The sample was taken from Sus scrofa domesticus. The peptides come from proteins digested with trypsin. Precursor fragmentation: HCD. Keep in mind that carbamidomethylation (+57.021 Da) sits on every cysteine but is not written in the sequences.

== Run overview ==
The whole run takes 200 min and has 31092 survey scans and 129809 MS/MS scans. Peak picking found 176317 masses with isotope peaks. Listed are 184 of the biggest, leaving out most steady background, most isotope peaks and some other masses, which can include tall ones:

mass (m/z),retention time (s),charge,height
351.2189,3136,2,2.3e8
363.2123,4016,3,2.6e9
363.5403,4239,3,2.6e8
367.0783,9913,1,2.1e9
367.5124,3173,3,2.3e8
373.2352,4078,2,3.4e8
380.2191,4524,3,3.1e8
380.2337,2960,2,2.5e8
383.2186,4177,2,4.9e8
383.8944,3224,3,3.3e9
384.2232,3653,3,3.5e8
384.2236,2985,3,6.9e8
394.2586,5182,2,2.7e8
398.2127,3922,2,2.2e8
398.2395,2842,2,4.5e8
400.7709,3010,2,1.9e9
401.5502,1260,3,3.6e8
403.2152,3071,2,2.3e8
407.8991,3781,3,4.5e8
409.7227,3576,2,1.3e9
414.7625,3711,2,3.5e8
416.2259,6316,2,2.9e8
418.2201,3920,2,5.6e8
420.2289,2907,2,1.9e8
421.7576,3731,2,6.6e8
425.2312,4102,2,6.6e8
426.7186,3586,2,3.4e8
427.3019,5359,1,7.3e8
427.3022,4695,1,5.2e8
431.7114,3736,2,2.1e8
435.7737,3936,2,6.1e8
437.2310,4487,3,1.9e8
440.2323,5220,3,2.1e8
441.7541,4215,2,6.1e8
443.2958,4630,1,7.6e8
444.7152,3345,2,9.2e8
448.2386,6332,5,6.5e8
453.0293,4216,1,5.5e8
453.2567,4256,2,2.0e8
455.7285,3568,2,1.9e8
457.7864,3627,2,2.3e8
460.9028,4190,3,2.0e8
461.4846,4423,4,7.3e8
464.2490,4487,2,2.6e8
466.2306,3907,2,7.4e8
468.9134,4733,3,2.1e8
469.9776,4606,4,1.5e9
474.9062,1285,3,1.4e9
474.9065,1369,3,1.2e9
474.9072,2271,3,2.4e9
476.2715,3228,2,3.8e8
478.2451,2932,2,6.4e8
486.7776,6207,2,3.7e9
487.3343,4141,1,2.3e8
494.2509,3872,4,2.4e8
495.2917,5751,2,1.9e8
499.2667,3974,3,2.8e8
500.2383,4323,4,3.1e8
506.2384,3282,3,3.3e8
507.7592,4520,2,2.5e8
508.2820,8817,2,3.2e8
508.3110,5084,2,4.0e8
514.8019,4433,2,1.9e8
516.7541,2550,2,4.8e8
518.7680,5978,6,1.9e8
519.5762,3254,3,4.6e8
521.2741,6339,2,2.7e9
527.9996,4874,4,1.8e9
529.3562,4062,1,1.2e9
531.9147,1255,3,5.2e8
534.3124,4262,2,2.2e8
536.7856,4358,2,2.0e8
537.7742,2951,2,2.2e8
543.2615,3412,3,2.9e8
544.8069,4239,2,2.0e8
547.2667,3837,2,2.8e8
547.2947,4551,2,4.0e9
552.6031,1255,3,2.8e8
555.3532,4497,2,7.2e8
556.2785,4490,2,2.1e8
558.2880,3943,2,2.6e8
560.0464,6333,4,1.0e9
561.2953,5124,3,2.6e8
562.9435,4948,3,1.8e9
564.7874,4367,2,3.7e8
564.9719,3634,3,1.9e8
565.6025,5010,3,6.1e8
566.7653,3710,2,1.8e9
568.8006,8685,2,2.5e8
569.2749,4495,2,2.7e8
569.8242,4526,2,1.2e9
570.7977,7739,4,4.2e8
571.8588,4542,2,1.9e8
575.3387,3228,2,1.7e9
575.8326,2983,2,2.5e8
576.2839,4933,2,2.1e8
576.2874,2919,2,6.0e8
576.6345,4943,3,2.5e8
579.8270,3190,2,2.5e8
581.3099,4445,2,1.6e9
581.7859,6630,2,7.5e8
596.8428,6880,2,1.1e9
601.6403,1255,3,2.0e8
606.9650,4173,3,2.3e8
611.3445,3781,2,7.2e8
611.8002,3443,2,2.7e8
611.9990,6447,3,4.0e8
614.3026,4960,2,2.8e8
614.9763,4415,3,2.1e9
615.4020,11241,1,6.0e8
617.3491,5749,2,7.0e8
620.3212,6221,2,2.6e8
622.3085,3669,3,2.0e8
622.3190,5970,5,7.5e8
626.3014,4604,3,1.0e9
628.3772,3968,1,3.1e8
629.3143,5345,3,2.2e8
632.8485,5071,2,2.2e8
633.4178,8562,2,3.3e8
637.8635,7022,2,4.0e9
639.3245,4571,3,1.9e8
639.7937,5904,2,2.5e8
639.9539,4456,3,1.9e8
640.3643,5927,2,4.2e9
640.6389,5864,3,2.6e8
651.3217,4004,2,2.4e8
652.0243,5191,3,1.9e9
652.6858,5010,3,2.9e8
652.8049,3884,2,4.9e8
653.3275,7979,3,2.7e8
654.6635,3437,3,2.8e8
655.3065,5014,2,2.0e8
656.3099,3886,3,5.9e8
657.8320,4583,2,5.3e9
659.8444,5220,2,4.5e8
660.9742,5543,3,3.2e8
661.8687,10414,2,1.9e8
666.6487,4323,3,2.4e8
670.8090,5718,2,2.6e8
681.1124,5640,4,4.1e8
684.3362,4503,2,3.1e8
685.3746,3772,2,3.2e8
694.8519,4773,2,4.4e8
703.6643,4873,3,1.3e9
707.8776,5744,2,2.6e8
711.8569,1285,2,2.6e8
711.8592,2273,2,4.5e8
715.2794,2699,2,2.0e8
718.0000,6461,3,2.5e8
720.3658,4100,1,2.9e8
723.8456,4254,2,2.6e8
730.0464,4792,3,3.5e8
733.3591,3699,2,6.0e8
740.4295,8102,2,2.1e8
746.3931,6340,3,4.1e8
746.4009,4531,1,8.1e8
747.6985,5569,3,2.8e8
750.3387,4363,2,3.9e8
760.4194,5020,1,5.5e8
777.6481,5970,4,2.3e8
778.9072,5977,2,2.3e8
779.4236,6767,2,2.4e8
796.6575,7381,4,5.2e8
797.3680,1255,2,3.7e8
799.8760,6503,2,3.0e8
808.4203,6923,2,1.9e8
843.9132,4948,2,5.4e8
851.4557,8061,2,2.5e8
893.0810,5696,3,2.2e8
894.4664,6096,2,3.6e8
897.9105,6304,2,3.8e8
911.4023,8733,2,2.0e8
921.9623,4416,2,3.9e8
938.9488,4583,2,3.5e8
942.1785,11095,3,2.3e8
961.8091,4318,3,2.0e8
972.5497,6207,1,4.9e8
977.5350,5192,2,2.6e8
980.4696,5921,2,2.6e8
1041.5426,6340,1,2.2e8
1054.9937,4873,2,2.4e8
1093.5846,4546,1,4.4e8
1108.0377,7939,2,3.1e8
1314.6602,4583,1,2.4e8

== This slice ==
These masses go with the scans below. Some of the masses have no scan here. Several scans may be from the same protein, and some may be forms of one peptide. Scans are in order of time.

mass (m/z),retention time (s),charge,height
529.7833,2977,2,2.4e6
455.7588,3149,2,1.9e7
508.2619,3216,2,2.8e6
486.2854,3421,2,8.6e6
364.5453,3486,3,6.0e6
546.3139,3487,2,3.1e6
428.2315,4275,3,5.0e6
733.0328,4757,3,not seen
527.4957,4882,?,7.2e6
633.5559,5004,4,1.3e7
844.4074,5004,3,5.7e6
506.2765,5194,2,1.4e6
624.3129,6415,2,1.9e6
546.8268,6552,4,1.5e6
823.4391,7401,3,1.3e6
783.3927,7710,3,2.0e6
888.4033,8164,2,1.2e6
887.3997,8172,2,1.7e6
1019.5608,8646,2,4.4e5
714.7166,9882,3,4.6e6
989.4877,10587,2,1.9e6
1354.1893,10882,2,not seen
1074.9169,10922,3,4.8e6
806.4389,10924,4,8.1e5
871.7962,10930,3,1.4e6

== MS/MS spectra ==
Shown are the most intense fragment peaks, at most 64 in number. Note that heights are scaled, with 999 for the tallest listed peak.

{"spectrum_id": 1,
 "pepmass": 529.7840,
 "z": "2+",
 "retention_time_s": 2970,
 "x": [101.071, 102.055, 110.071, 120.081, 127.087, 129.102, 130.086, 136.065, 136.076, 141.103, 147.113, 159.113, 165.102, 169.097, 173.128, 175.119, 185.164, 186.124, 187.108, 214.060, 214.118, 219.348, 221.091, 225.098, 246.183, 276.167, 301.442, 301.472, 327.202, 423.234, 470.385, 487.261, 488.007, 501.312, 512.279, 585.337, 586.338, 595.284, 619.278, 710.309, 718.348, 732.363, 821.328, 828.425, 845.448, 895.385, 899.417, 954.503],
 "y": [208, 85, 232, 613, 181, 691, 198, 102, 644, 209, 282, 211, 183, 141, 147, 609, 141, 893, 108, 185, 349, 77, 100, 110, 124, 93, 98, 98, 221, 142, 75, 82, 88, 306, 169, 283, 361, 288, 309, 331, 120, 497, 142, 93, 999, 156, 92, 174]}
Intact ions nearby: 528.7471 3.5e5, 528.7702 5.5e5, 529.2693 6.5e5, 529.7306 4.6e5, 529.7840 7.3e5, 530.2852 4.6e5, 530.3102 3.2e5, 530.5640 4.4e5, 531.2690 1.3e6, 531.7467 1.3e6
Identified fragments: 175.12 = y1, 619.28 = y5, 732.36 = y6, 845.45 = y7, 214.12 = b2, 327.20 = b3, 828.43 = y7-17, 186.12 = a2, 102.06 = imm E
Top candidate: NVLLNNSER (prob. 95%)

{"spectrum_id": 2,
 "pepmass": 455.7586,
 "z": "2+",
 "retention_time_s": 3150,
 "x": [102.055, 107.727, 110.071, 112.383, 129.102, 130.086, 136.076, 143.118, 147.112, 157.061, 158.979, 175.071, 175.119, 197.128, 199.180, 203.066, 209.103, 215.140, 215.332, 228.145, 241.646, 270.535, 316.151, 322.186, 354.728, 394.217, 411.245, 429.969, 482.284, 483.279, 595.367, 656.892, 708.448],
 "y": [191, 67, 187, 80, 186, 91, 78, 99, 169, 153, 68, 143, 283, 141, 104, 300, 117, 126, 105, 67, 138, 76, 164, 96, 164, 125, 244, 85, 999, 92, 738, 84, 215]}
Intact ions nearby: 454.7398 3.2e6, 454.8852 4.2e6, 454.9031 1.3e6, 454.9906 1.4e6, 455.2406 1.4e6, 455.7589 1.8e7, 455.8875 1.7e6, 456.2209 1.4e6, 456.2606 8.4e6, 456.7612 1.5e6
Identified fragments: 175.12 = y1, 411.25 = y3, 482.28 = y4, 241.65 = y4(2+), 595.37 = y5, 708.45 = y6, 354.73 = y6(2+), 203.07 = b2, 316.15 = b3, 394.22 = y3-17, 175.07 = a2, 209.10 = internal AH, 322.19 = internal LAH, 110.07 = imm H
Top candidate: SDLLAHVR (prob. 99%)

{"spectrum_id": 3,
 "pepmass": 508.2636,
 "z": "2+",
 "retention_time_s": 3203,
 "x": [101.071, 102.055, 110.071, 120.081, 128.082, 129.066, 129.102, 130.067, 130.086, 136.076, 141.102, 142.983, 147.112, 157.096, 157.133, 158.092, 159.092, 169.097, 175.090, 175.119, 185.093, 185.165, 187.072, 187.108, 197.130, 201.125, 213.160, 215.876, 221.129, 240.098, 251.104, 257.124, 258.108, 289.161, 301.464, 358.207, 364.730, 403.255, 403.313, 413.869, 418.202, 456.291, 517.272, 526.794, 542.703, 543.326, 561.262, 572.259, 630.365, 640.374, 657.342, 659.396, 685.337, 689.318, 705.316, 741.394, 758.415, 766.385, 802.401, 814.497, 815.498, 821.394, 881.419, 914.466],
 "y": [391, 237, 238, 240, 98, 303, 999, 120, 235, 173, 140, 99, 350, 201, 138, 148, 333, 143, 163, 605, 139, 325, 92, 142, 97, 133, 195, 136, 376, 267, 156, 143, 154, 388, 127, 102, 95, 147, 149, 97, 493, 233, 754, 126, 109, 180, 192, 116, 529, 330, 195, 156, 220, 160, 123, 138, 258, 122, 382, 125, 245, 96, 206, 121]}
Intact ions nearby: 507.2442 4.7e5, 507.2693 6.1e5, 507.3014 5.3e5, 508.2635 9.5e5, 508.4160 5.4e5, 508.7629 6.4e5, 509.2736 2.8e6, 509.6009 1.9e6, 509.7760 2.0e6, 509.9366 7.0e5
Identified fragments: 175.12 = y1, 289.16 = y3, 418.20 = y4, 517.27 = y5, 758.42 = y7, 129.07 = b2, 258.11 = b3, 158.09 = y1-17, 741.39 = y7-17, 240.10 = b3-18, 101.07 = a2, 102.06 = imm E
Top candidate: GAEQLVEGGR (prob. 99%)

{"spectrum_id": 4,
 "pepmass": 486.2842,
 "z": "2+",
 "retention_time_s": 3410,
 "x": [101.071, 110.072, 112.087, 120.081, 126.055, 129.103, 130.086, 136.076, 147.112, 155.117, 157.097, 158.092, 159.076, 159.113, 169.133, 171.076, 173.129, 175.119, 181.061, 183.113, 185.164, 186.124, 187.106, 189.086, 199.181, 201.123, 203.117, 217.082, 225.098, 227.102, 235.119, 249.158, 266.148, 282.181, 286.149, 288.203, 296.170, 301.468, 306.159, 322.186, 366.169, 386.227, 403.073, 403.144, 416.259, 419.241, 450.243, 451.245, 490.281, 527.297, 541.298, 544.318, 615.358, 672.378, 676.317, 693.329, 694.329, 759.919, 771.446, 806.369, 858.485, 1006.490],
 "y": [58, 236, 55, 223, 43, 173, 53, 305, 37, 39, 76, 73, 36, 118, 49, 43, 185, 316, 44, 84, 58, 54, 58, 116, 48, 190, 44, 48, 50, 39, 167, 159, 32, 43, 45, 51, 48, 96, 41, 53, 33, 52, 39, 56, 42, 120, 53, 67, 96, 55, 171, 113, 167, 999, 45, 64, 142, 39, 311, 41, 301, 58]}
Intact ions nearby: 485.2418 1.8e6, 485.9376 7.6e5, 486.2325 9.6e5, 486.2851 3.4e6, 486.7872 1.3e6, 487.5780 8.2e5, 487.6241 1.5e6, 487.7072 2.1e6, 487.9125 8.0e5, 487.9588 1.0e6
Identified fragments: 175.12 = y1, 288.20 = y2, 416.26 = y3, 544.32 = y4, 615.36 = y5, 672.38 = y6, 771.45 = y7, 386.23 = y7(2+), 858.49 = y8, 201.12 = b2, 158.09 = y1-17, 527.30 = y4-17, 183.11 = b2-18, 282.18 = b3-18, 173.13 = a2, 129.10 = internal VG-28, 157.10 = internal VG, 159.11 = internal SV-28, 187.11 = internal SV, 101.07 = imm Q, 112.09 = imm R-17
Top candidate: LSVGAQQIR (prob. 99%)

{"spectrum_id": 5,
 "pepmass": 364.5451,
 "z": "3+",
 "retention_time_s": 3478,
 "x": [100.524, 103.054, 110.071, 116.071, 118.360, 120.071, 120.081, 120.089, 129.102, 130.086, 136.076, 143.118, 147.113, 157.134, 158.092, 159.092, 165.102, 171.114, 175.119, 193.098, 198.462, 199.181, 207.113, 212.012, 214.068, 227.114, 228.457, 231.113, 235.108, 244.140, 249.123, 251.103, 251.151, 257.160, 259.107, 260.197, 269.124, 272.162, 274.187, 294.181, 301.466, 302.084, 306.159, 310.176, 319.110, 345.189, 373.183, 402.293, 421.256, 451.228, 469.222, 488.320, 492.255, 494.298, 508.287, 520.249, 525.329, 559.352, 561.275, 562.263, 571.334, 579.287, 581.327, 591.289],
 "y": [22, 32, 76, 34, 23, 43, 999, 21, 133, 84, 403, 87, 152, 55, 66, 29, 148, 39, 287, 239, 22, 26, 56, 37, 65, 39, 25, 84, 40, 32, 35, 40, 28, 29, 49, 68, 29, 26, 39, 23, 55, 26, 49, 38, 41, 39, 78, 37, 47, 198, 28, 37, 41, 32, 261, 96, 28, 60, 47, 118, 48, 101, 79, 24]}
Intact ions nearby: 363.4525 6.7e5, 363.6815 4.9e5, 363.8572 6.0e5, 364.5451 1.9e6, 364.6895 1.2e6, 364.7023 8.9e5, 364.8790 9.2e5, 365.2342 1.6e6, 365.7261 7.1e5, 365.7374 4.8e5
Identified fragments: 147.11 = y1, 260.20 = y2, 244.14 = b2, 373.18 = b3, 520.25 = b4, 591.29 = b5, 129.10 = y1-18, 130.09 = y1-17, 227.11 = b2-17, 345.19 = a3, 492.26 = a4, 120.08 = imm F
Top candidate: SREFAQIIK (prob. 99%)

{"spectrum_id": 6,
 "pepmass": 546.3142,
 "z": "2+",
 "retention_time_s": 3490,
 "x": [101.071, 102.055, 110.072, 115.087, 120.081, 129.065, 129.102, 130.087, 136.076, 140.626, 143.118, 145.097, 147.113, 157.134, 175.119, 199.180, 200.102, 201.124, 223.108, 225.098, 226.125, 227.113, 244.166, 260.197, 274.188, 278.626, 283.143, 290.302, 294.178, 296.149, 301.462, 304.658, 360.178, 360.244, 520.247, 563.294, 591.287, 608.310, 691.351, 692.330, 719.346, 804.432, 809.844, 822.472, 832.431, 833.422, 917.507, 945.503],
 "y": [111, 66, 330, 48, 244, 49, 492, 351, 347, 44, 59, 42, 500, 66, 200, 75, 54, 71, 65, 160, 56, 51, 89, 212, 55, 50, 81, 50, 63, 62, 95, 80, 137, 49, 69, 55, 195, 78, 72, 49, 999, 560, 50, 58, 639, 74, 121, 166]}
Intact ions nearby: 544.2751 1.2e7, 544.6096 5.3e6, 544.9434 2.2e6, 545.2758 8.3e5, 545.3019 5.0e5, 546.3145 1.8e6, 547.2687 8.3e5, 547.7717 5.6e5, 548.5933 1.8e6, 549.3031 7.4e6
Same neutral mass as scan 5, at another charge and at about the same time. The peaks in common include that scan's b4, b5, y1 and y2.
Identified fragments: 147.11 = y1, 260.20 = y2, 520.25 = b4, 591.29 = b5, 296.15 = b5(2+), 719.35 = b6, 360.18 = b6(2+), 832.43 = b7, 945.50 = b8, 129.10 = y1-18, 130.09 = y1-17, 227.11 = b2-17, 563.29 = a5, 691.35 = a6, 804.43 = a7, 200.10 = internal AQ, 101.07 = imm Q, 102.06 = imm E, 120.08 = imm F
Top candidate: SREFAQIIK (prob. 95%)

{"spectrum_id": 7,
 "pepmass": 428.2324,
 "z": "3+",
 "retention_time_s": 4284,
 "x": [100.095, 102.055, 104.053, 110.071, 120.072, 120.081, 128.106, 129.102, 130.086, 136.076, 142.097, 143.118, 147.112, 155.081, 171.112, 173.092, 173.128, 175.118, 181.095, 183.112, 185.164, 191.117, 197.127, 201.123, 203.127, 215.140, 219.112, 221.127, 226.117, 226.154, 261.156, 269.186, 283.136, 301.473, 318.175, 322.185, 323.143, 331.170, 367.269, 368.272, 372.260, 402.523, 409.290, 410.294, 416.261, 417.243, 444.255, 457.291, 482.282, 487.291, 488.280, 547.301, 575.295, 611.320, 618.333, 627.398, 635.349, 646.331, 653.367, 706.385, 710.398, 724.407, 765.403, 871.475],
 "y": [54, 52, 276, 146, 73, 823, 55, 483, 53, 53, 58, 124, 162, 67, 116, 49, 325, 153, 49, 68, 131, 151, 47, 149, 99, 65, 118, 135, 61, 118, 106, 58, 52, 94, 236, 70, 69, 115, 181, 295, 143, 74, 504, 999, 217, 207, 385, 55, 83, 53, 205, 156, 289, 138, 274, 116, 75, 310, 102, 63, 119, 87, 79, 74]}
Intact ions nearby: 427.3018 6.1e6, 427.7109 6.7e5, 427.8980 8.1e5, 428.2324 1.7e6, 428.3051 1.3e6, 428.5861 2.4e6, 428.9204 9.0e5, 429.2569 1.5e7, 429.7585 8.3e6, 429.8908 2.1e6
Identified fragments: 147.11 = y1, 261.16 = y2, 318.18 = y3, 417.24 = y4, 488.28 = y5, 635.35 = y6, 706.39 = y7, 331.17 = b3, 444.26 = b4, 575.30 = b5, 646.33 = b6, 129.10 = y1-18, 130.09 = y1-17, 416.26 = a4, 547.30 = a5, 618.33 = a6, 104.05 = imm M, 120.08 = imm F
Top candidate: RSSIMAFAVGNK with an M+2 precursor (prob. 99%)

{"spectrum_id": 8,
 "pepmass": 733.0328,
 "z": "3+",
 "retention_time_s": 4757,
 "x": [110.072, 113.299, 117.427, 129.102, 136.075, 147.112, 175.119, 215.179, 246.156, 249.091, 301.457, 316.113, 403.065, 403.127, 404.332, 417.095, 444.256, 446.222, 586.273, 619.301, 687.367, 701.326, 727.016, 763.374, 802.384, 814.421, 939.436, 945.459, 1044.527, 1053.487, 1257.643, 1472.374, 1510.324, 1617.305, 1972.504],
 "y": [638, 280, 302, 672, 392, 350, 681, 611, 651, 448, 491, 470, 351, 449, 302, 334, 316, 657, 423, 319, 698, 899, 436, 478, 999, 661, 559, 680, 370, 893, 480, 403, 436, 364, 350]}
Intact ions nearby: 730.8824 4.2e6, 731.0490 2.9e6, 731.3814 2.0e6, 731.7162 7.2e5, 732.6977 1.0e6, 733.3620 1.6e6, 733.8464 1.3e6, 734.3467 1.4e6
Identified fragments: 175.12 = y1, 687.37 = y6, 802.38 = y7, 939.44 = y8, 1053.49 = y9, 444.26 = b4, 814.42 = b7, 945.46 = b8, 1044.53 = b9, 1257.64 = b11, 727.02 = precursor-17(3+), 110.07 = imm H
Top candidate: RLSSPCIMVVNHDAACLPR with an M+1 precursor (prob. 99%)

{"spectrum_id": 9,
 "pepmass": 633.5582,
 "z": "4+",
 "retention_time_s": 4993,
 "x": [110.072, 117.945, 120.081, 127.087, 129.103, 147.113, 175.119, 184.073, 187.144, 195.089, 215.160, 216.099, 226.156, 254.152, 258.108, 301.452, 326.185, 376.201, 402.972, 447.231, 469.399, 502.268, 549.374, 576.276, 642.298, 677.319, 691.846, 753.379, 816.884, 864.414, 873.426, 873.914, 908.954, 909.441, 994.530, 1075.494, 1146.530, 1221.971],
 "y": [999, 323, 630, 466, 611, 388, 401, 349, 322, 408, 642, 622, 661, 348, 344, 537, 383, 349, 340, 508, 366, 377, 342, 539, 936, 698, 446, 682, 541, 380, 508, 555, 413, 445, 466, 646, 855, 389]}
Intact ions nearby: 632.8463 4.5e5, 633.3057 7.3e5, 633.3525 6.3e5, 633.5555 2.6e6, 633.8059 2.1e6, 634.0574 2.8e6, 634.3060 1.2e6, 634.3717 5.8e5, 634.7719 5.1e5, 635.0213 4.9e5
Identified fragments: 175.12 = y1, 376.20 = y4, 447.23 = y5, 576.28 = y6, 677.32 = y7, 1075.49 = y10, 1146.53 = y11, 642.30 = y12(2+), 816.88 = y15(2+), 873.43 = y16(2+), 908.95 = y17(2+), 864.41 = y16-18(2+), 184.07 = b3-18, 216.10 = internal NT, 258.11 = internal EAG, 110.07 = imm H, 120.08 = imm F
Top candidate: GGSGLNTGAALSYVHANHFTEAGGSR (prob. 90%)

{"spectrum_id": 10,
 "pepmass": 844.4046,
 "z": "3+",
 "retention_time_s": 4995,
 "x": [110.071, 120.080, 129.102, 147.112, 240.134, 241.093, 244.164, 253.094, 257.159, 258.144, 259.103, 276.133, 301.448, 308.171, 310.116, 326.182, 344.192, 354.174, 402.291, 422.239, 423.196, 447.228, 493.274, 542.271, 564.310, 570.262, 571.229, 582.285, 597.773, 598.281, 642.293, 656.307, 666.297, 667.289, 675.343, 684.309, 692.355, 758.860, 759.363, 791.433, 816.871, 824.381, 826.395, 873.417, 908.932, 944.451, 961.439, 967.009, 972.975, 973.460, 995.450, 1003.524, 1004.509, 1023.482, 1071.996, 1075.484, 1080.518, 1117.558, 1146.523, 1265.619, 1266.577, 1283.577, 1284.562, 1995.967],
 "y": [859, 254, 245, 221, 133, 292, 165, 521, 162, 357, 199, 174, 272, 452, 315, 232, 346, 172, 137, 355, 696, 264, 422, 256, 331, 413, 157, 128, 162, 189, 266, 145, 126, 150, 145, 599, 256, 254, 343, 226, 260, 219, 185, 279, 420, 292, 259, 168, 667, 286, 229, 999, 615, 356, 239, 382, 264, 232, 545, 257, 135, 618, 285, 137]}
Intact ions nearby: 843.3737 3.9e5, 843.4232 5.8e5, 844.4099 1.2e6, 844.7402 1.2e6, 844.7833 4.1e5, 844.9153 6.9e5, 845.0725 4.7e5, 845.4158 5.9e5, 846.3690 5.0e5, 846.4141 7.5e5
The same neutral mass as scan 9, in a different charge state and at about the same time. Recurring here: scan 9's y5, y10, y11, y12(2+), y15(2+) and y16(2+).
Identified fragments: 447.23 = y5, 824.38 = y8, 961.44 = y9, 1075.48 = y10, 1146.52 = y11, 1283.58 = y12, 642.29 = y12(2+), 816.87 = y15(2+), 873.42 = y16(2+), 908.93 = y17(2+), 944.45 = y18(2+), 972.98 = y19(2+), 1023.48 = y20(2+), 1080.52 = y21(2+), 259.10 = b4, 1072.00 = y21-17(2+), 241.09 = b4-18, 354.17 = b5-18, 240.13 = internal SGL-18, 258.14 = internal SGL, 110.07 = imm H, 120.08 = imm F
Top candidate: GGSGLNTGAALSYVHANHFTEAGGSR (prob. 99%)
Likely interfering peptide: LGHDFNPDVQAAFQK (2+), giving 147.11 = y1, 308.17 = b3, 422.24 = y3, 423.20 = b4, 493.27 = y4, 564.31 = y5, 570.26 = b5, 684.31 = b6, 791.43 = y7, 995.45 = b9, 1117.56 = y10

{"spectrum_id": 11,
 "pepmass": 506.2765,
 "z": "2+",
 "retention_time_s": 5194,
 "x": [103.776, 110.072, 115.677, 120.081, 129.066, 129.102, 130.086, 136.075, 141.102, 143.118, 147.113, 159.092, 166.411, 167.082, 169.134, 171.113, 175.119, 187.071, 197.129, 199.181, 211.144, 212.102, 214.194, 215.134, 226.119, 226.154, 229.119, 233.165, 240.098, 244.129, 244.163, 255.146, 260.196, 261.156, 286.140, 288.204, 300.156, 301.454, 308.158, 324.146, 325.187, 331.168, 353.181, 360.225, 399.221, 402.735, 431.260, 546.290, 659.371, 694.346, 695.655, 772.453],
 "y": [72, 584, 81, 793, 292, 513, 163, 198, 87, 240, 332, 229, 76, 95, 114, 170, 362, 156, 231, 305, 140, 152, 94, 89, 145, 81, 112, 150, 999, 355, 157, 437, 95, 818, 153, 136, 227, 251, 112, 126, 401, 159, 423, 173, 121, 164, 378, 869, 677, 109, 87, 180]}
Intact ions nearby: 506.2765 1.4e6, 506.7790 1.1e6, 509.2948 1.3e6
Identified fragments: 147.11 = y1, 261.16 = y2, 360.23 = y3, 431.26 = y4, 546.29 = y5, 659.37 = y6, 772.45 = y7, 240.10 = b2, 353.18 = b3, 129.10 = y1-18, 130.09 = y1-17, 244.13 = y2-17, 212.10 = a2, 325.19 = a3, 143.12 = internal AV-28, 171.11 = internal AV, 187.07 = internal DA, 229.12 = internal ID, 286.14 = internal DAV, 300.16 = internal IDA, 399.22 = internal IDAV
Top candidate: [Gln->pyro-Glu]-QQIIDAVNK (prob. 99%)

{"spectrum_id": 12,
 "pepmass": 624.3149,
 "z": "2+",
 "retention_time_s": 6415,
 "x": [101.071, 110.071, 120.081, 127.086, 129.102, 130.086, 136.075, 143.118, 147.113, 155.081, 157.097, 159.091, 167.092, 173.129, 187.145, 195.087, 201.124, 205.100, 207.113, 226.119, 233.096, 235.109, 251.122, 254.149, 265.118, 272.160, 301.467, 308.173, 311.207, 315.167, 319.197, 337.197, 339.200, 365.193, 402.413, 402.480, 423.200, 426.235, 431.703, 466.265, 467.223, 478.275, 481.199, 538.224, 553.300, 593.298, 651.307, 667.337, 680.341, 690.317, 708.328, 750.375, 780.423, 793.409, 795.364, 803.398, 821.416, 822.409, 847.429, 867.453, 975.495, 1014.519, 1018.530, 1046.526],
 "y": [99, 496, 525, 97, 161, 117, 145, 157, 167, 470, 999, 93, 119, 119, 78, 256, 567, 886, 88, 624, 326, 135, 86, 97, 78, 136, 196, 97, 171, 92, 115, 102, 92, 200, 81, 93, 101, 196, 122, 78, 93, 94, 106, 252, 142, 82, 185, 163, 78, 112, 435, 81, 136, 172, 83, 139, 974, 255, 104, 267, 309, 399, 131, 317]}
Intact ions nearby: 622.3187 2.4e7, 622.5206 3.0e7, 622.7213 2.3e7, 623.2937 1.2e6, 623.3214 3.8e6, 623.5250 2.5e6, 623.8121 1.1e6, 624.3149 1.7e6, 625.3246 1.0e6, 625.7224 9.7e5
Identified fragments: 147.11 = y1, 319.20 = y3, 466.27 = y4, 553.30 = y5, 667.34 = y6, 780.42 = y7, 867.45 = y8, 1014.52 = y9, 233.10 = b2, 129.10 = y1-18, 130.09 = y1-17, 205.10 = a2, 315.17 = internal SLN, 120.08 = imm F
Top candidate: TMFSLNSFATK with an M+1 precursor (prob. 99%)

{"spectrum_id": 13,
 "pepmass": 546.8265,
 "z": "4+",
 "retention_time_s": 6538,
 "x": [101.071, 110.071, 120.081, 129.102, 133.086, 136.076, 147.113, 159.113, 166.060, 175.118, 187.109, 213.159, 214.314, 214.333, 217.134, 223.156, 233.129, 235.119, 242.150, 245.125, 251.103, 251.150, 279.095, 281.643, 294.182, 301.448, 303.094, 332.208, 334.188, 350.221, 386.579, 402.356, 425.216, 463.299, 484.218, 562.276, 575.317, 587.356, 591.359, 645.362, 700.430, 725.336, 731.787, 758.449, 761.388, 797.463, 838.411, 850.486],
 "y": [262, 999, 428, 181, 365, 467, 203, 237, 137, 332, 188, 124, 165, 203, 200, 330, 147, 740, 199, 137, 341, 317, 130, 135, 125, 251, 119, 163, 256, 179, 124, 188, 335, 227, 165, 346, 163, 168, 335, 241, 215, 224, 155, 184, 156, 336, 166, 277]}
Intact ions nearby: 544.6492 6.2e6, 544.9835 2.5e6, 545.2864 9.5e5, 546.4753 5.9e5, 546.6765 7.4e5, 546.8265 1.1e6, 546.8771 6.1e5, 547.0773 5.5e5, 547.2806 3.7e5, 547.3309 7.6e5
Identified fragments: 175.12 = y1, 645.36 = y5, 758.45 = y6, 700.43 = y12(2+), 797.46 = y14(2+), 251.15 = b2, 350.22 = b3, 463.30 = b4, 591.36 = b5, 332.21 = b3-18, 223.16 = a2, 101.07 = imm Q, 110.07 = imm H
Top candidate: HIVLQPPTIVTQVIEVNKR (prob. 90%)

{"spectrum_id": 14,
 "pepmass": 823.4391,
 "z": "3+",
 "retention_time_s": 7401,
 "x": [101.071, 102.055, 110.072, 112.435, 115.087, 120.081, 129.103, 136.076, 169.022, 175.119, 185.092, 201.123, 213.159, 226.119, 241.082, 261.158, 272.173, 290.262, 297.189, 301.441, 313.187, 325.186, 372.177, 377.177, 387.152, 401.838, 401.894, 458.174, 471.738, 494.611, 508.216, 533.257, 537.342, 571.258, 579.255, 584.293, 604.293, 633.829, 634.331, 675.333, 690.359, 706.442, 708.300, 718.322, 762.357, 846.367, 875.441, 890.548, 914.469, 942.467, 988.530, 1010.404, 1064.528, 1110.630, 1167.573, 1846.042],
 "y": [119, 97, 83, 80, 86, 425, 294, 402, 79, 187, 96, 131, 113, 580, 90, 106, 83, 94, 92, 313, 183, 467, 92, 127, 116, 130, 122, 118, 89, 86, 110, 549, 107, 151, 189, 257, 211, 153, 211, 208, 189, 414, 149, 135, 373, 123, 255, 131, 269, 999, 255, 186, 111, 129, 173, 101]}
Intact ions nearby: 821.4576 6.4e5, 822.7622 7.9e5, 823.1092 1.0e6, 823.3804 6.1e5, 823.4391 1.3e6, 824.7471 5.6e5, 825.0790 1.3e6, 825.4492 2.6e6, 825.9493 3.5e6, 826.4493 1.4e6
Identified fragments: 533.26 = y5, 604.29 = y6, 675.33 = y7, 762.36 = y8, 875.44 = y9, 988.53 = y10, 942.47 = b10, 471.74 = b10(2+), 1167.57 = b12, 584.29 = b12(2+), 633.83 = b13(2+), 690.36 = b14(2+), 129.10 = y1-18, 101.07 = a2, 914.47 = a10, 325.19 = internal VPQ, 387.15 = internal PSSD, 537.34 = internal PQVLV, 102.06 = imm E, 634.33 = b13(2+) isotope
Top candidate: AGGSRVEEGVPQVLVLISAAPSSDK with an M+2 precursor (prob. 90%)

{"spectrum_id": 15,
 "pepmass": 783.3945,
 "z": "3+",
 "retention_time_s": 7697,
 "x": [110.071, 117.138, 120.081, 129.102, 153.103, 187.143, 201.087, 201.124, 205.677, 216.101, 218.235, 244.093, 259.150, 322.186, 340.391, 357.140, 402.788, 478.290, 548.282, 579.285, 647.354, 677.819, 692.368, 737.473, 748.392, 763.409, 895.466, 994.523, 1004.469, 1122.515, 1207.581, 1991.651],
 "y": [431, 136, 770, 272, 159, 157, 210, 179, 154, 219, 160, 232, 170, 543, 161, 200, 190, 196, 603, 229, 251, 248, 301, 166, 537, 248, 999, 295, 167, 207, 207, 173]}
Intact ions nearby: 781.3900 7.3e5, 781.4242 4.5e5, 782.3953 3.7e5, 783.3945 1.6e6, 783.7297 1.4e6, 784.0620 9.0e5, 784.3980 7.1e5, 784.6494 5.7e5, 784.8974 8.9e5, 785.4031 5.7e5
Identified fragments: 322.19 = y2, 548.28 = y4, 647.35 = y5, 748.39 = y6, 895.47 = y7, 994.52 = y8, 201.09 = b2, 579.29 = b5, 692.37 = b6, 763.41 = b7, 1207.58 = b11, 677.82 = b12(2+), 201.12 = internal TV, 110.07 = imm H, 120.08 = imm F
Top candidate: AELQHIATNDNFVFTVPEFR (prob. 99%)

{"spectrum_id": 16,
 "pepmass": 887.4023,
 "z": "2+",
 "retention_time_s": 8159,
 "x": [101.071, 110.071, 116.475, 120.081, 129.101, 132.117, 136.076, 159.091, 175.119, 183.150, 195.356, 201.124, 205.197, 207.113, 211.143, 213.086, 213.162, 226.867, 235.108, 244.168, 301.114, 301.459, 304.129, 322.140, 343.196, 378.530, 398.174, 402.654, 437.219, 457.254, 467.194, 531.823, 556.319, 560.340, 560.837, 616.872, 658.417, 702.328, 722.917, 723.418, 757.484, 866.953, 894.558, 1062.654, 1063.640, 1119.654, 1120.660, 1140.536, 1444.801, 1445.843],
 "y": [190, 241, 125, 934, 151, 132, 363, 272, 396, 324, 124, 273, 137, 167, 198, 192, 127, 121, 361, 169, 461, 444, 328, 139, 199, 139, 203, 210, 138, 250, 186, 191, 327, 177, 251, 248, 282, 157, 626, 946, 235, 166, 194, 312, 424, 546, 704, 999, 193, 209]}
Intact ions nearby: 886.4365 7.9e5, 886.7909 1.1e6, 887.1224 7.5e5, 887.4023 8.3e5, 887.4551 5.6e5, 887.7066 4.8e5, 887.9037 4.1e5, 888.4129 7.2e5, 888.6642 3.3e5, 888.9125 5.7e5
Identified fragments: 175.12 = y1, 457.25 = y4, 556.32 = y5, 1140.54 = y10, 301.11 = b3, 101.07 = imm Q, 120.08 = imm F, 159.09 = imm W
Top candidate: DGQWFPAWDDVPQGR (prob. 90%)

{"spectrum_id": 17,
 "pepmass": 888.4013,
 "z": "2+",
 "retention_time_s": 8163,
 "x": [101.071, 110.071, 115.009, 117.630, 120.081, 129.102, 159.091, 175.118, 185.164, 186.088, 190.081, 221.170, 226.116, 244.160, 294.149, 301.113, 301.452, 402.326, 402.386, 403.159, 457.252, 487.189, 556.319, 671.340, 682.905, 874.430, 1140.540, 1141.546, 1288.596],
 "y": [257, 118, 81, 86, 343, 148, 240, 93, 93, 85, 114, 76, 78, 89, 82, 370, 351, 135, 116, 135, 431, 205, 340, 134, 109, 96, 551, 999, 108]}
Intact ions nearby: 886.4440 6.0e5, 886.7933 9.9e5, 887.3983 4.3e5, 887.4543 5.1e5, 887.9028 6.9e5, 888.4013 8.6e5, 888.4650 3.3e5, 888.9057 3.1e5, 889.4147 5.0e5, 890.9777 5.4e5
Identified fragments: 175.12 = y1, 457.25 = y4, 556.32 = y5, 671.34 = y6, 1140.54 = y10, 301.11 = b3, 487.19 = b4, 186.09 = internal GQ, 226.12 = internal PQ, 101.07 = imm Q, 120.08 = imm F, 159.09 = imm W, 1141.55 = y10 isotope
Top candidate: DGQWFPAWDDVPQGR with an M+2 precursor (prob. 99%)

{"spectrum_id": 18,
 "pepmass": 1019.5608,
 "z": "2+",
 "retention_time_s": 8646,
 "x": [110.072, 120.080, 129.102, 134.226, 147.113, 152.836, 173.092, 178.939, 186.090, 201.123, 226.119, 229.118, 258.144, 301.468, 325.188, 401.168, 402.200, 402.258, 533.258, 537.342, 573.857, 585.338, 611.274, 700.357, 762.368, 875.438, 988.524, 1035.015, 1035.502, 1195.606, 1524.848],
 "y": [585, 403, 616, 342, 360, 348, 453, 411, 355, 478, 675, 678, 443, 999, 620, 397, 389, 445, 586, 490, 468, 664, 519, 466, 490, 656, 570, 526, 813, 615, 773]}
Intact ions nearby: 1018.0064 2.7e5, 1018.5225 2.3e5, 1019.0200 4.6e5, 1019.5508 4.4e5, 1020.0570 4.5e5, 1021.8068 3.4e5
Identified fragments: 147.11 = y1, 533.26 = y5, 762.37 = y8, 875.44 = y9, 988.52 = y10, 1524.85 = y15, 229.12 = b2, 129.10 = y1-18, 201.12 = a2, 325.19 = internal VPQ, 537.34 = internal PQVLV
Top candidate: VEEGVPQVLVLISAAPSSDK (prob. 90%)

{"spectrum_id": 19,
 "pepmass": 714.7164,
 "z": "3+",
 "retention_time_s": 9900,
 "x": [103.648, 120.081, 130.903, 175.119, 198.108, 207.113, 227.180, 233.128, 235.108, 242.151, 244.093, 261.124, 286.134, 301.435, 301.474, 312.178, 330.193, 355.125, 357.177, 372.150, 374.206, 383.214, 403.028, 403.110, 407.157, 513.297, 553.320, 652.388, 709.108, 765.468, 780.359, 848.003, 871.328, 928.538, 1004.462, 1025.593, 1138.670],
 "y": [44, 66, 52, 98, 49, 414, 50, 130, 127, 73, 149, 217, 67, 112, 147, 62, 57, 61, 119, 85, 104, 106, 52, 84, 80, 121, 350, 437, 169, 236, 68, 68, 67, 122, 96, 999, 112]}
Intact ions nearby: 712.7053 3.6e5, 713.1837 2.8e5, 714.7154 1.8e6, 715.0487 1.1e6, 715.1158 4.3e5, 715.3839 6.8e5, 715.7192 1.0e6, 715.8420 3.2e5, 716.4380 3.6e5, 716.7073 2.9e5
Identified fragments: 175.12 = y1, 312.18 = y2, 383.21 = y3, 553.32 = y5, 652.39 = y6, 765.47 = y7, 928.54 = y8, 1025.59 = y9, 513.30 = y9(2+), 1138.67 = y10, 235.11 = b2, 407.16 = b4, 1004.46 = b9, 207.11 = a2, 233.13 = internal PY-28, 242.15 = internal LQ, 244.09 = internal QD, 261.12 = internal PY, 357.18 = internal DLQ, 372.15 = internal QDQ, 374.21 = internal LPY, 120.08 = imm F
Top candidate: SFGDLQDQLLPYIVGIAHR (prob. 99%)

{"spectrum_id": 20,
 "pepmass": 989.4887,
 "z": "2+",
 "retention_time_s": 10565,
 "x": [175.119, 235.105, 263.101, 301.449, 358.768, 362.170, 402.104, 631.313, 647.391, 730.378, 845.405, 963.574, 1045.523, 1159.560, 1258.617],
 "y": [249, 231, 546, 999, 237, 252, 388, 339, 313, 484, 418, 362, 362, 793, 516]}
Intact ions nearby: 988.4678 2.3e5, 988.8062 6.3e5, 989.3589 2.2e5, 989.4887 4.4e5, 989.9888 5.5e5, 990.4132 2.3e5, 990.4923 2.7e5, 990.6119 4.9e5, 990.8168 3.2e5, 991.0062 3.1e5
Identified fragments: 175.12 = y1, 631.31 = y6, 730.38 = y7, 845.41 = y8, 1045.52 = y10, 1159.56 = y11, 1258.62 = y12, 263.10 = b2, 362.17 = b3, 235.11 = a2
Top candidate: DFVMNLVNSLDVGGDNIR (prob. 99%)

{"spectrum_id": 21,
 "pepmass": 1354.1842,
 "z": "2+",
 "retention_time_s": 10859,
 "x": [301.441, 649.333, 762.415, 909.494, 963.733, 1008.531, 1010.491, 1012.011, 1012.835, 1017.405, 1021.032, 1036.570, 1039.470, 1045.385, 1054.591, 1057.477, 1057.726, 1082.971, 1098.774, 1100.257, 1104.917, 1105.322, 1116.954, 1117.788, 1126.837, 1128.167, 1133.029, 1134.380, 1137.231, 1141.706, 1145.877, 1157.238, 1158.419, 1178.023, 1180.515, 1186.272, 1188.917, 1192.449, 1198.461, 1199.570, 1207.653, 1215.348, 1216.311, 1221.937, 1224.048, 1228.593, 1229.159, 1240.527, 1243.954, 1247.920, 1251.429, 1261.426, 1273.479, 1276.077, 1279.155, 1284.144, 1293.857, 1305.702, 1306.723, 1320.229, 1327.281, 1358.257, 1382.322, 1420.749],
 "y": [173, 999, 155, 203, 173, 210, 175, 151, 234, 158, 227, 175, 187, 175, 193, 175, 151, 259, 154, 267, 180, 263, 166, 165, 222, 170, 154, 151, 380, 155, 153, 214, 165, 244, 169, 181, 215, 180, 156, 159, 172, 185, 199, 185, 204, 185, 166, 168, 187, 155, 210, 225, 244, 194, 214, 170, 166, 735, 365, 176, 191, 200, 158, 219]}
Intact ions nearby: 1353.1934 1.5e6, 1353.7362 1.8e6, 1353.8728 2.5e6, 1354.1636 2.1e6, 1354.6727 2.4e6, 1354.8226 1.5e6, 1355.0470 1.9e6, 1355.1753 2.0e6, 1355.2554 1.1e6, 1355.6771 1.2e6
Identified fragments: 649.33 = y5, 762.42 = y6, 909.49 = y7, 1008.53 = y8, 1305.70 = y11, 1420.75 = y12
Top candidate: AANQAELEEIAFDPSLVFIPTEFR (prob. 90%)

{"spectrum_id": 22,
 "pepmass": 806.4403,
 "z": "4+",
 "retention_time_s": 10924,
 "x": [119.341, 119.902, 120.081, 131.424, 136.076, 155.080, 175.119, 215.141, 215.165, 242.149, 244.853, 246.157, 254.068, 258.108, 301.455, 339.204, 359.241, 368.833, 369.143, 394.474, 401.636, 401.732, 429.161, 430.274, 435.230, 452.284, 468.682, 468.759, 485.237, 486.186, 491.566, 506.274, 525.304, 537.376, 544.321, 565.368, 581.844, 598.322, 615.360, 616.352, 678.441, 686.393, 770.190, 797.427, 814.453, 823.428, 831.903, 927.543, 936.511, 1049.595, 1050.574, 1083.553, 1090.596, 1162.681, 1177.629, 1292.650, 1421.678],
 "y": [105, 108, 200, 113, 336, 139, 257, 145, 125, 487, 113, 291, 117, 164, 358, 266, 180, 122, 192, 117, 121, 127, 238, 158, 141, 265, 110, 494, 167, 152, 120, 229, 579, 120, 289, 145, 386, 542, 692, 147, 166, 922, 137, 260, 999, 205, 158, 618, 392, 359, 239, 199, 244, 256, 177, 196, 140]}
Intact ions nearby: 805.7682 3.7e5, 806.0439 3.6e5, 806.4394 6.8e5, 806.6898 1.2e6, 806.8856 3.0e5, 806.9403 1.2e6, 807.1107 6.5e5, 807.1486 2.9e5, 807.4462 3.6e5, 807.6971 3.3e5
Identified fragments: 175.12 = y1, 246.16 = y2, 359.24 = y3, 430.27 = y4, 544.32 = y5, 615.36 = y6, 686.39 = y7, 814.45 = y8, 927.54 = y9, 1090.60 = y10, 1177.63 = y11, 1292.65 = y12, 1421.68 = y13, 831.90 = y16(2+), 242.15 = b2, 598.32 = b5, 823.43 = b7, 936.51 = b8, 1049.60 = b9, 1162.68 = b10, 797.43 = y8-17, 155.08 = internal GP, 258.11 = internal QE, 339.20 = internal PQL, 429.16 = internal PSED, 452.28 = internal PQLL, 485.24 = internal QEQV, 565.37 = internal PQLLL, 136.08 = imm Y
Top candidate: IQEQVPQLLLLLTAGPSEDSYLQAANALAR (prob. 99%)

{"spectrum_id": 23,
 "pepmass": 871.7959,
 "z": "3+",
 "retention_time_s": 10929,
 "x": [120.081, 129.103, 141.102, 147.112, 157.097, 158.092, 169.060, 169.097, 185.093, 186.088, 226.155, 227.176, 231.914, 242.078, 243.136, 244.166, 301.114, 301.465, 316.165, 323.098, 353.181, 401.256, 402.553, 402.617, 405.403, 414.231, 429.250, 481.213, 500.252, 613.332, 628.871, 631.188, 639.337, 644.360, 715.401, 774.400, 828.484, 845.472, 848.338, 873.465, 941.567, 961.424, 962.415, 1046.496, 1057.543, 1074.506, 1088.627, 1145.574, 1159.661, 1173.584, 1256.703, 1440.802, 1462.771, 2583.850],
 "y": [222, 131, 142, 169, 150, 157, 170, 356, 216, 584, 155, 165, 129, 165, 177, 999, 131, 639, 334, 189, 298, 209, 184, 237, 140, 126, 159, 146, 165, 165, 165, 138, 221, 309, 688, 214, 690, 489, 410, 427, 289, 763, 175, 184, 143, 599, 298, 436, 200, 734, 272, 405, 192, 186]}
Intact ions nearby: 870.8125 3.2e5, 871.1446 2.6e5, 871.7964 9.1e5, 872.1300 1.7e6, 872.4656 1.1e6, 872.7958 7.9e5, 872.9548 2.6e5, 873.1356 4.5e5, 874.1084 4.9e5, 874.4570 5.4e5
Identified fragments: 147.11 = y1, 244.17 = y2, 644.36 = y6, 715.40 = y7, 828.48 = y8, 941.57 = y9, 1088.63 = y10, 1159.66 = y11, 1256.70 = y12, 628.87 = y12(2+), 1440.80 = y14, 186.09 = b2, 323.10 = b3, 848.34 = b8, 961.42 = b9, 1074.51 = b10, 1173.58 = b11, 129.10 = y1-18, 226.16 = y2-18, 169.06 = b2-17, 158.09 = a2, 1145.57 = a11, 141.10 = internal PA-28, 157.10 = internal PS-28, 169.10 = internal PA, 185.09 = internal PS, 227.18 = internal LI, 243.14 = internal EL, 316.17 = internal PAF, 353.18 = internal PSPA, 429.25 = internal PAFI, 500.25 = internal PSPAF, 613.33 = internal PSPAFI, 639.34 = internal PGELEL, 120.08 = imm F
Top candidate: NADPGELELIVPSPAFILAAESLPK, carrying a sodium ion in place of a proton (+21.982 Da) at an undetermined site (prob. 90%)

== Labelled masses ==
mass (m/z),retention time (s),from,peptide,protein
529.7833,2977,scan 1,NVLLNNSER,NSUN2
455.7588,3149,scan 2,SDLLAHVR,COL6A3
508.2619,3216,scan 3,GAEQLVEGGR,NSUN2
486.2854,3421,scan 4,LSVGAQQIR,COL6A3
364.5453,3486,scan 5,SREFAQIIK,FH
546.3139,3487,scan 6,SREFAQIIK,FH
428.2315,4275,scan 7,RSSIMAFAVGNK with an M+2 precursor,COL6A3
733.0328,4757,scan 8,RLSSPCIMVVNHDAACLPR with an M+1 precursor,NSUN2
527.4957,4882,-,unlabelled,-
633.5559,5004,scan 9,GGSGLNTGAALSYVHANHFTEAGGSR,COL6A3
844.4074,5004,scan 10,GGSGLNTGAALSYVHANHFTEAGGSR,COL6A3
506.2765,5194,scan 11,[Gln->pyro-Glu]-QQIIDAVNK,a variant or close relative of COL6A3
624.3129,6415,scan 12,TMFSLNSFATK with an M+1 precursor,COL6A3
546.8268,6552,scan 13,HIVLQPPTIVTQVIEVNKR,COL6A3
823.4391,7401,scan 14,AGGSRVEEGVPQVLVLISAAPSSDK with an M+2 precursor,COL6A3
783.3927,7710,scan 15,AELQHIATNDNFVFTVPEFR,COL6A3
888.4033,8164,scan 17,DGQWFPAWDDVPQGR with an M+2 precursor,NSUN2
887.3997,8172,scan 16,DGQWFPAWDDVPQGR,NSUN2
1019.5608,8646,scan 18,VEEGVPQVLVLISAAPSSDK,COL6A3
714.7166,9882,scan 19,SFGDLQDQLLPYIVGIAHR,COL6A3
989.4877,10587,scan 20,DFVMNLVNSLDVGGDNIR,COL6A3
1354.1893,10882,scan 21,AANQAELEEIAFDPSLVFIPTEFR,a variant or close relative of COL6A3
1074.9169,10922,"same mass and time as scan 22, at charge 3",IQEQVPQLLLLLTAGPSEDSYLQAANALAR,COL6A3
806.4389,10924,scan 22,IQEQVPQLLLLLTAGPSEDSYLQAANALAR,COL6A3
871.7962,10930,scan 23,"NADPGELELIVPSPAFILAAESLPK and a sodium ion in place of a proton (+21.982 Da), position not fixed by the fragments",COL6A3

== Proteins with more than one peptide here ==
- Scans 1, 3, 8, 16 and 17: 4 peptides of tRNA (cytosine(34)-C(5))-methyltransferase (NSUN2, A0A5G2QSP5). These scans cover residues 427-445, 503-512, 567-581 and 766-774 of its 992 residues.
- Scans 2, 4, 7, 9, 10, 11, 12, 13, 14, 15, 18, 19, 20, 21, 22 and 23: 15 peptides of Collagen alpha-3(VI) chain (COL6A3, A0A8D0XST9) or of its close relatives.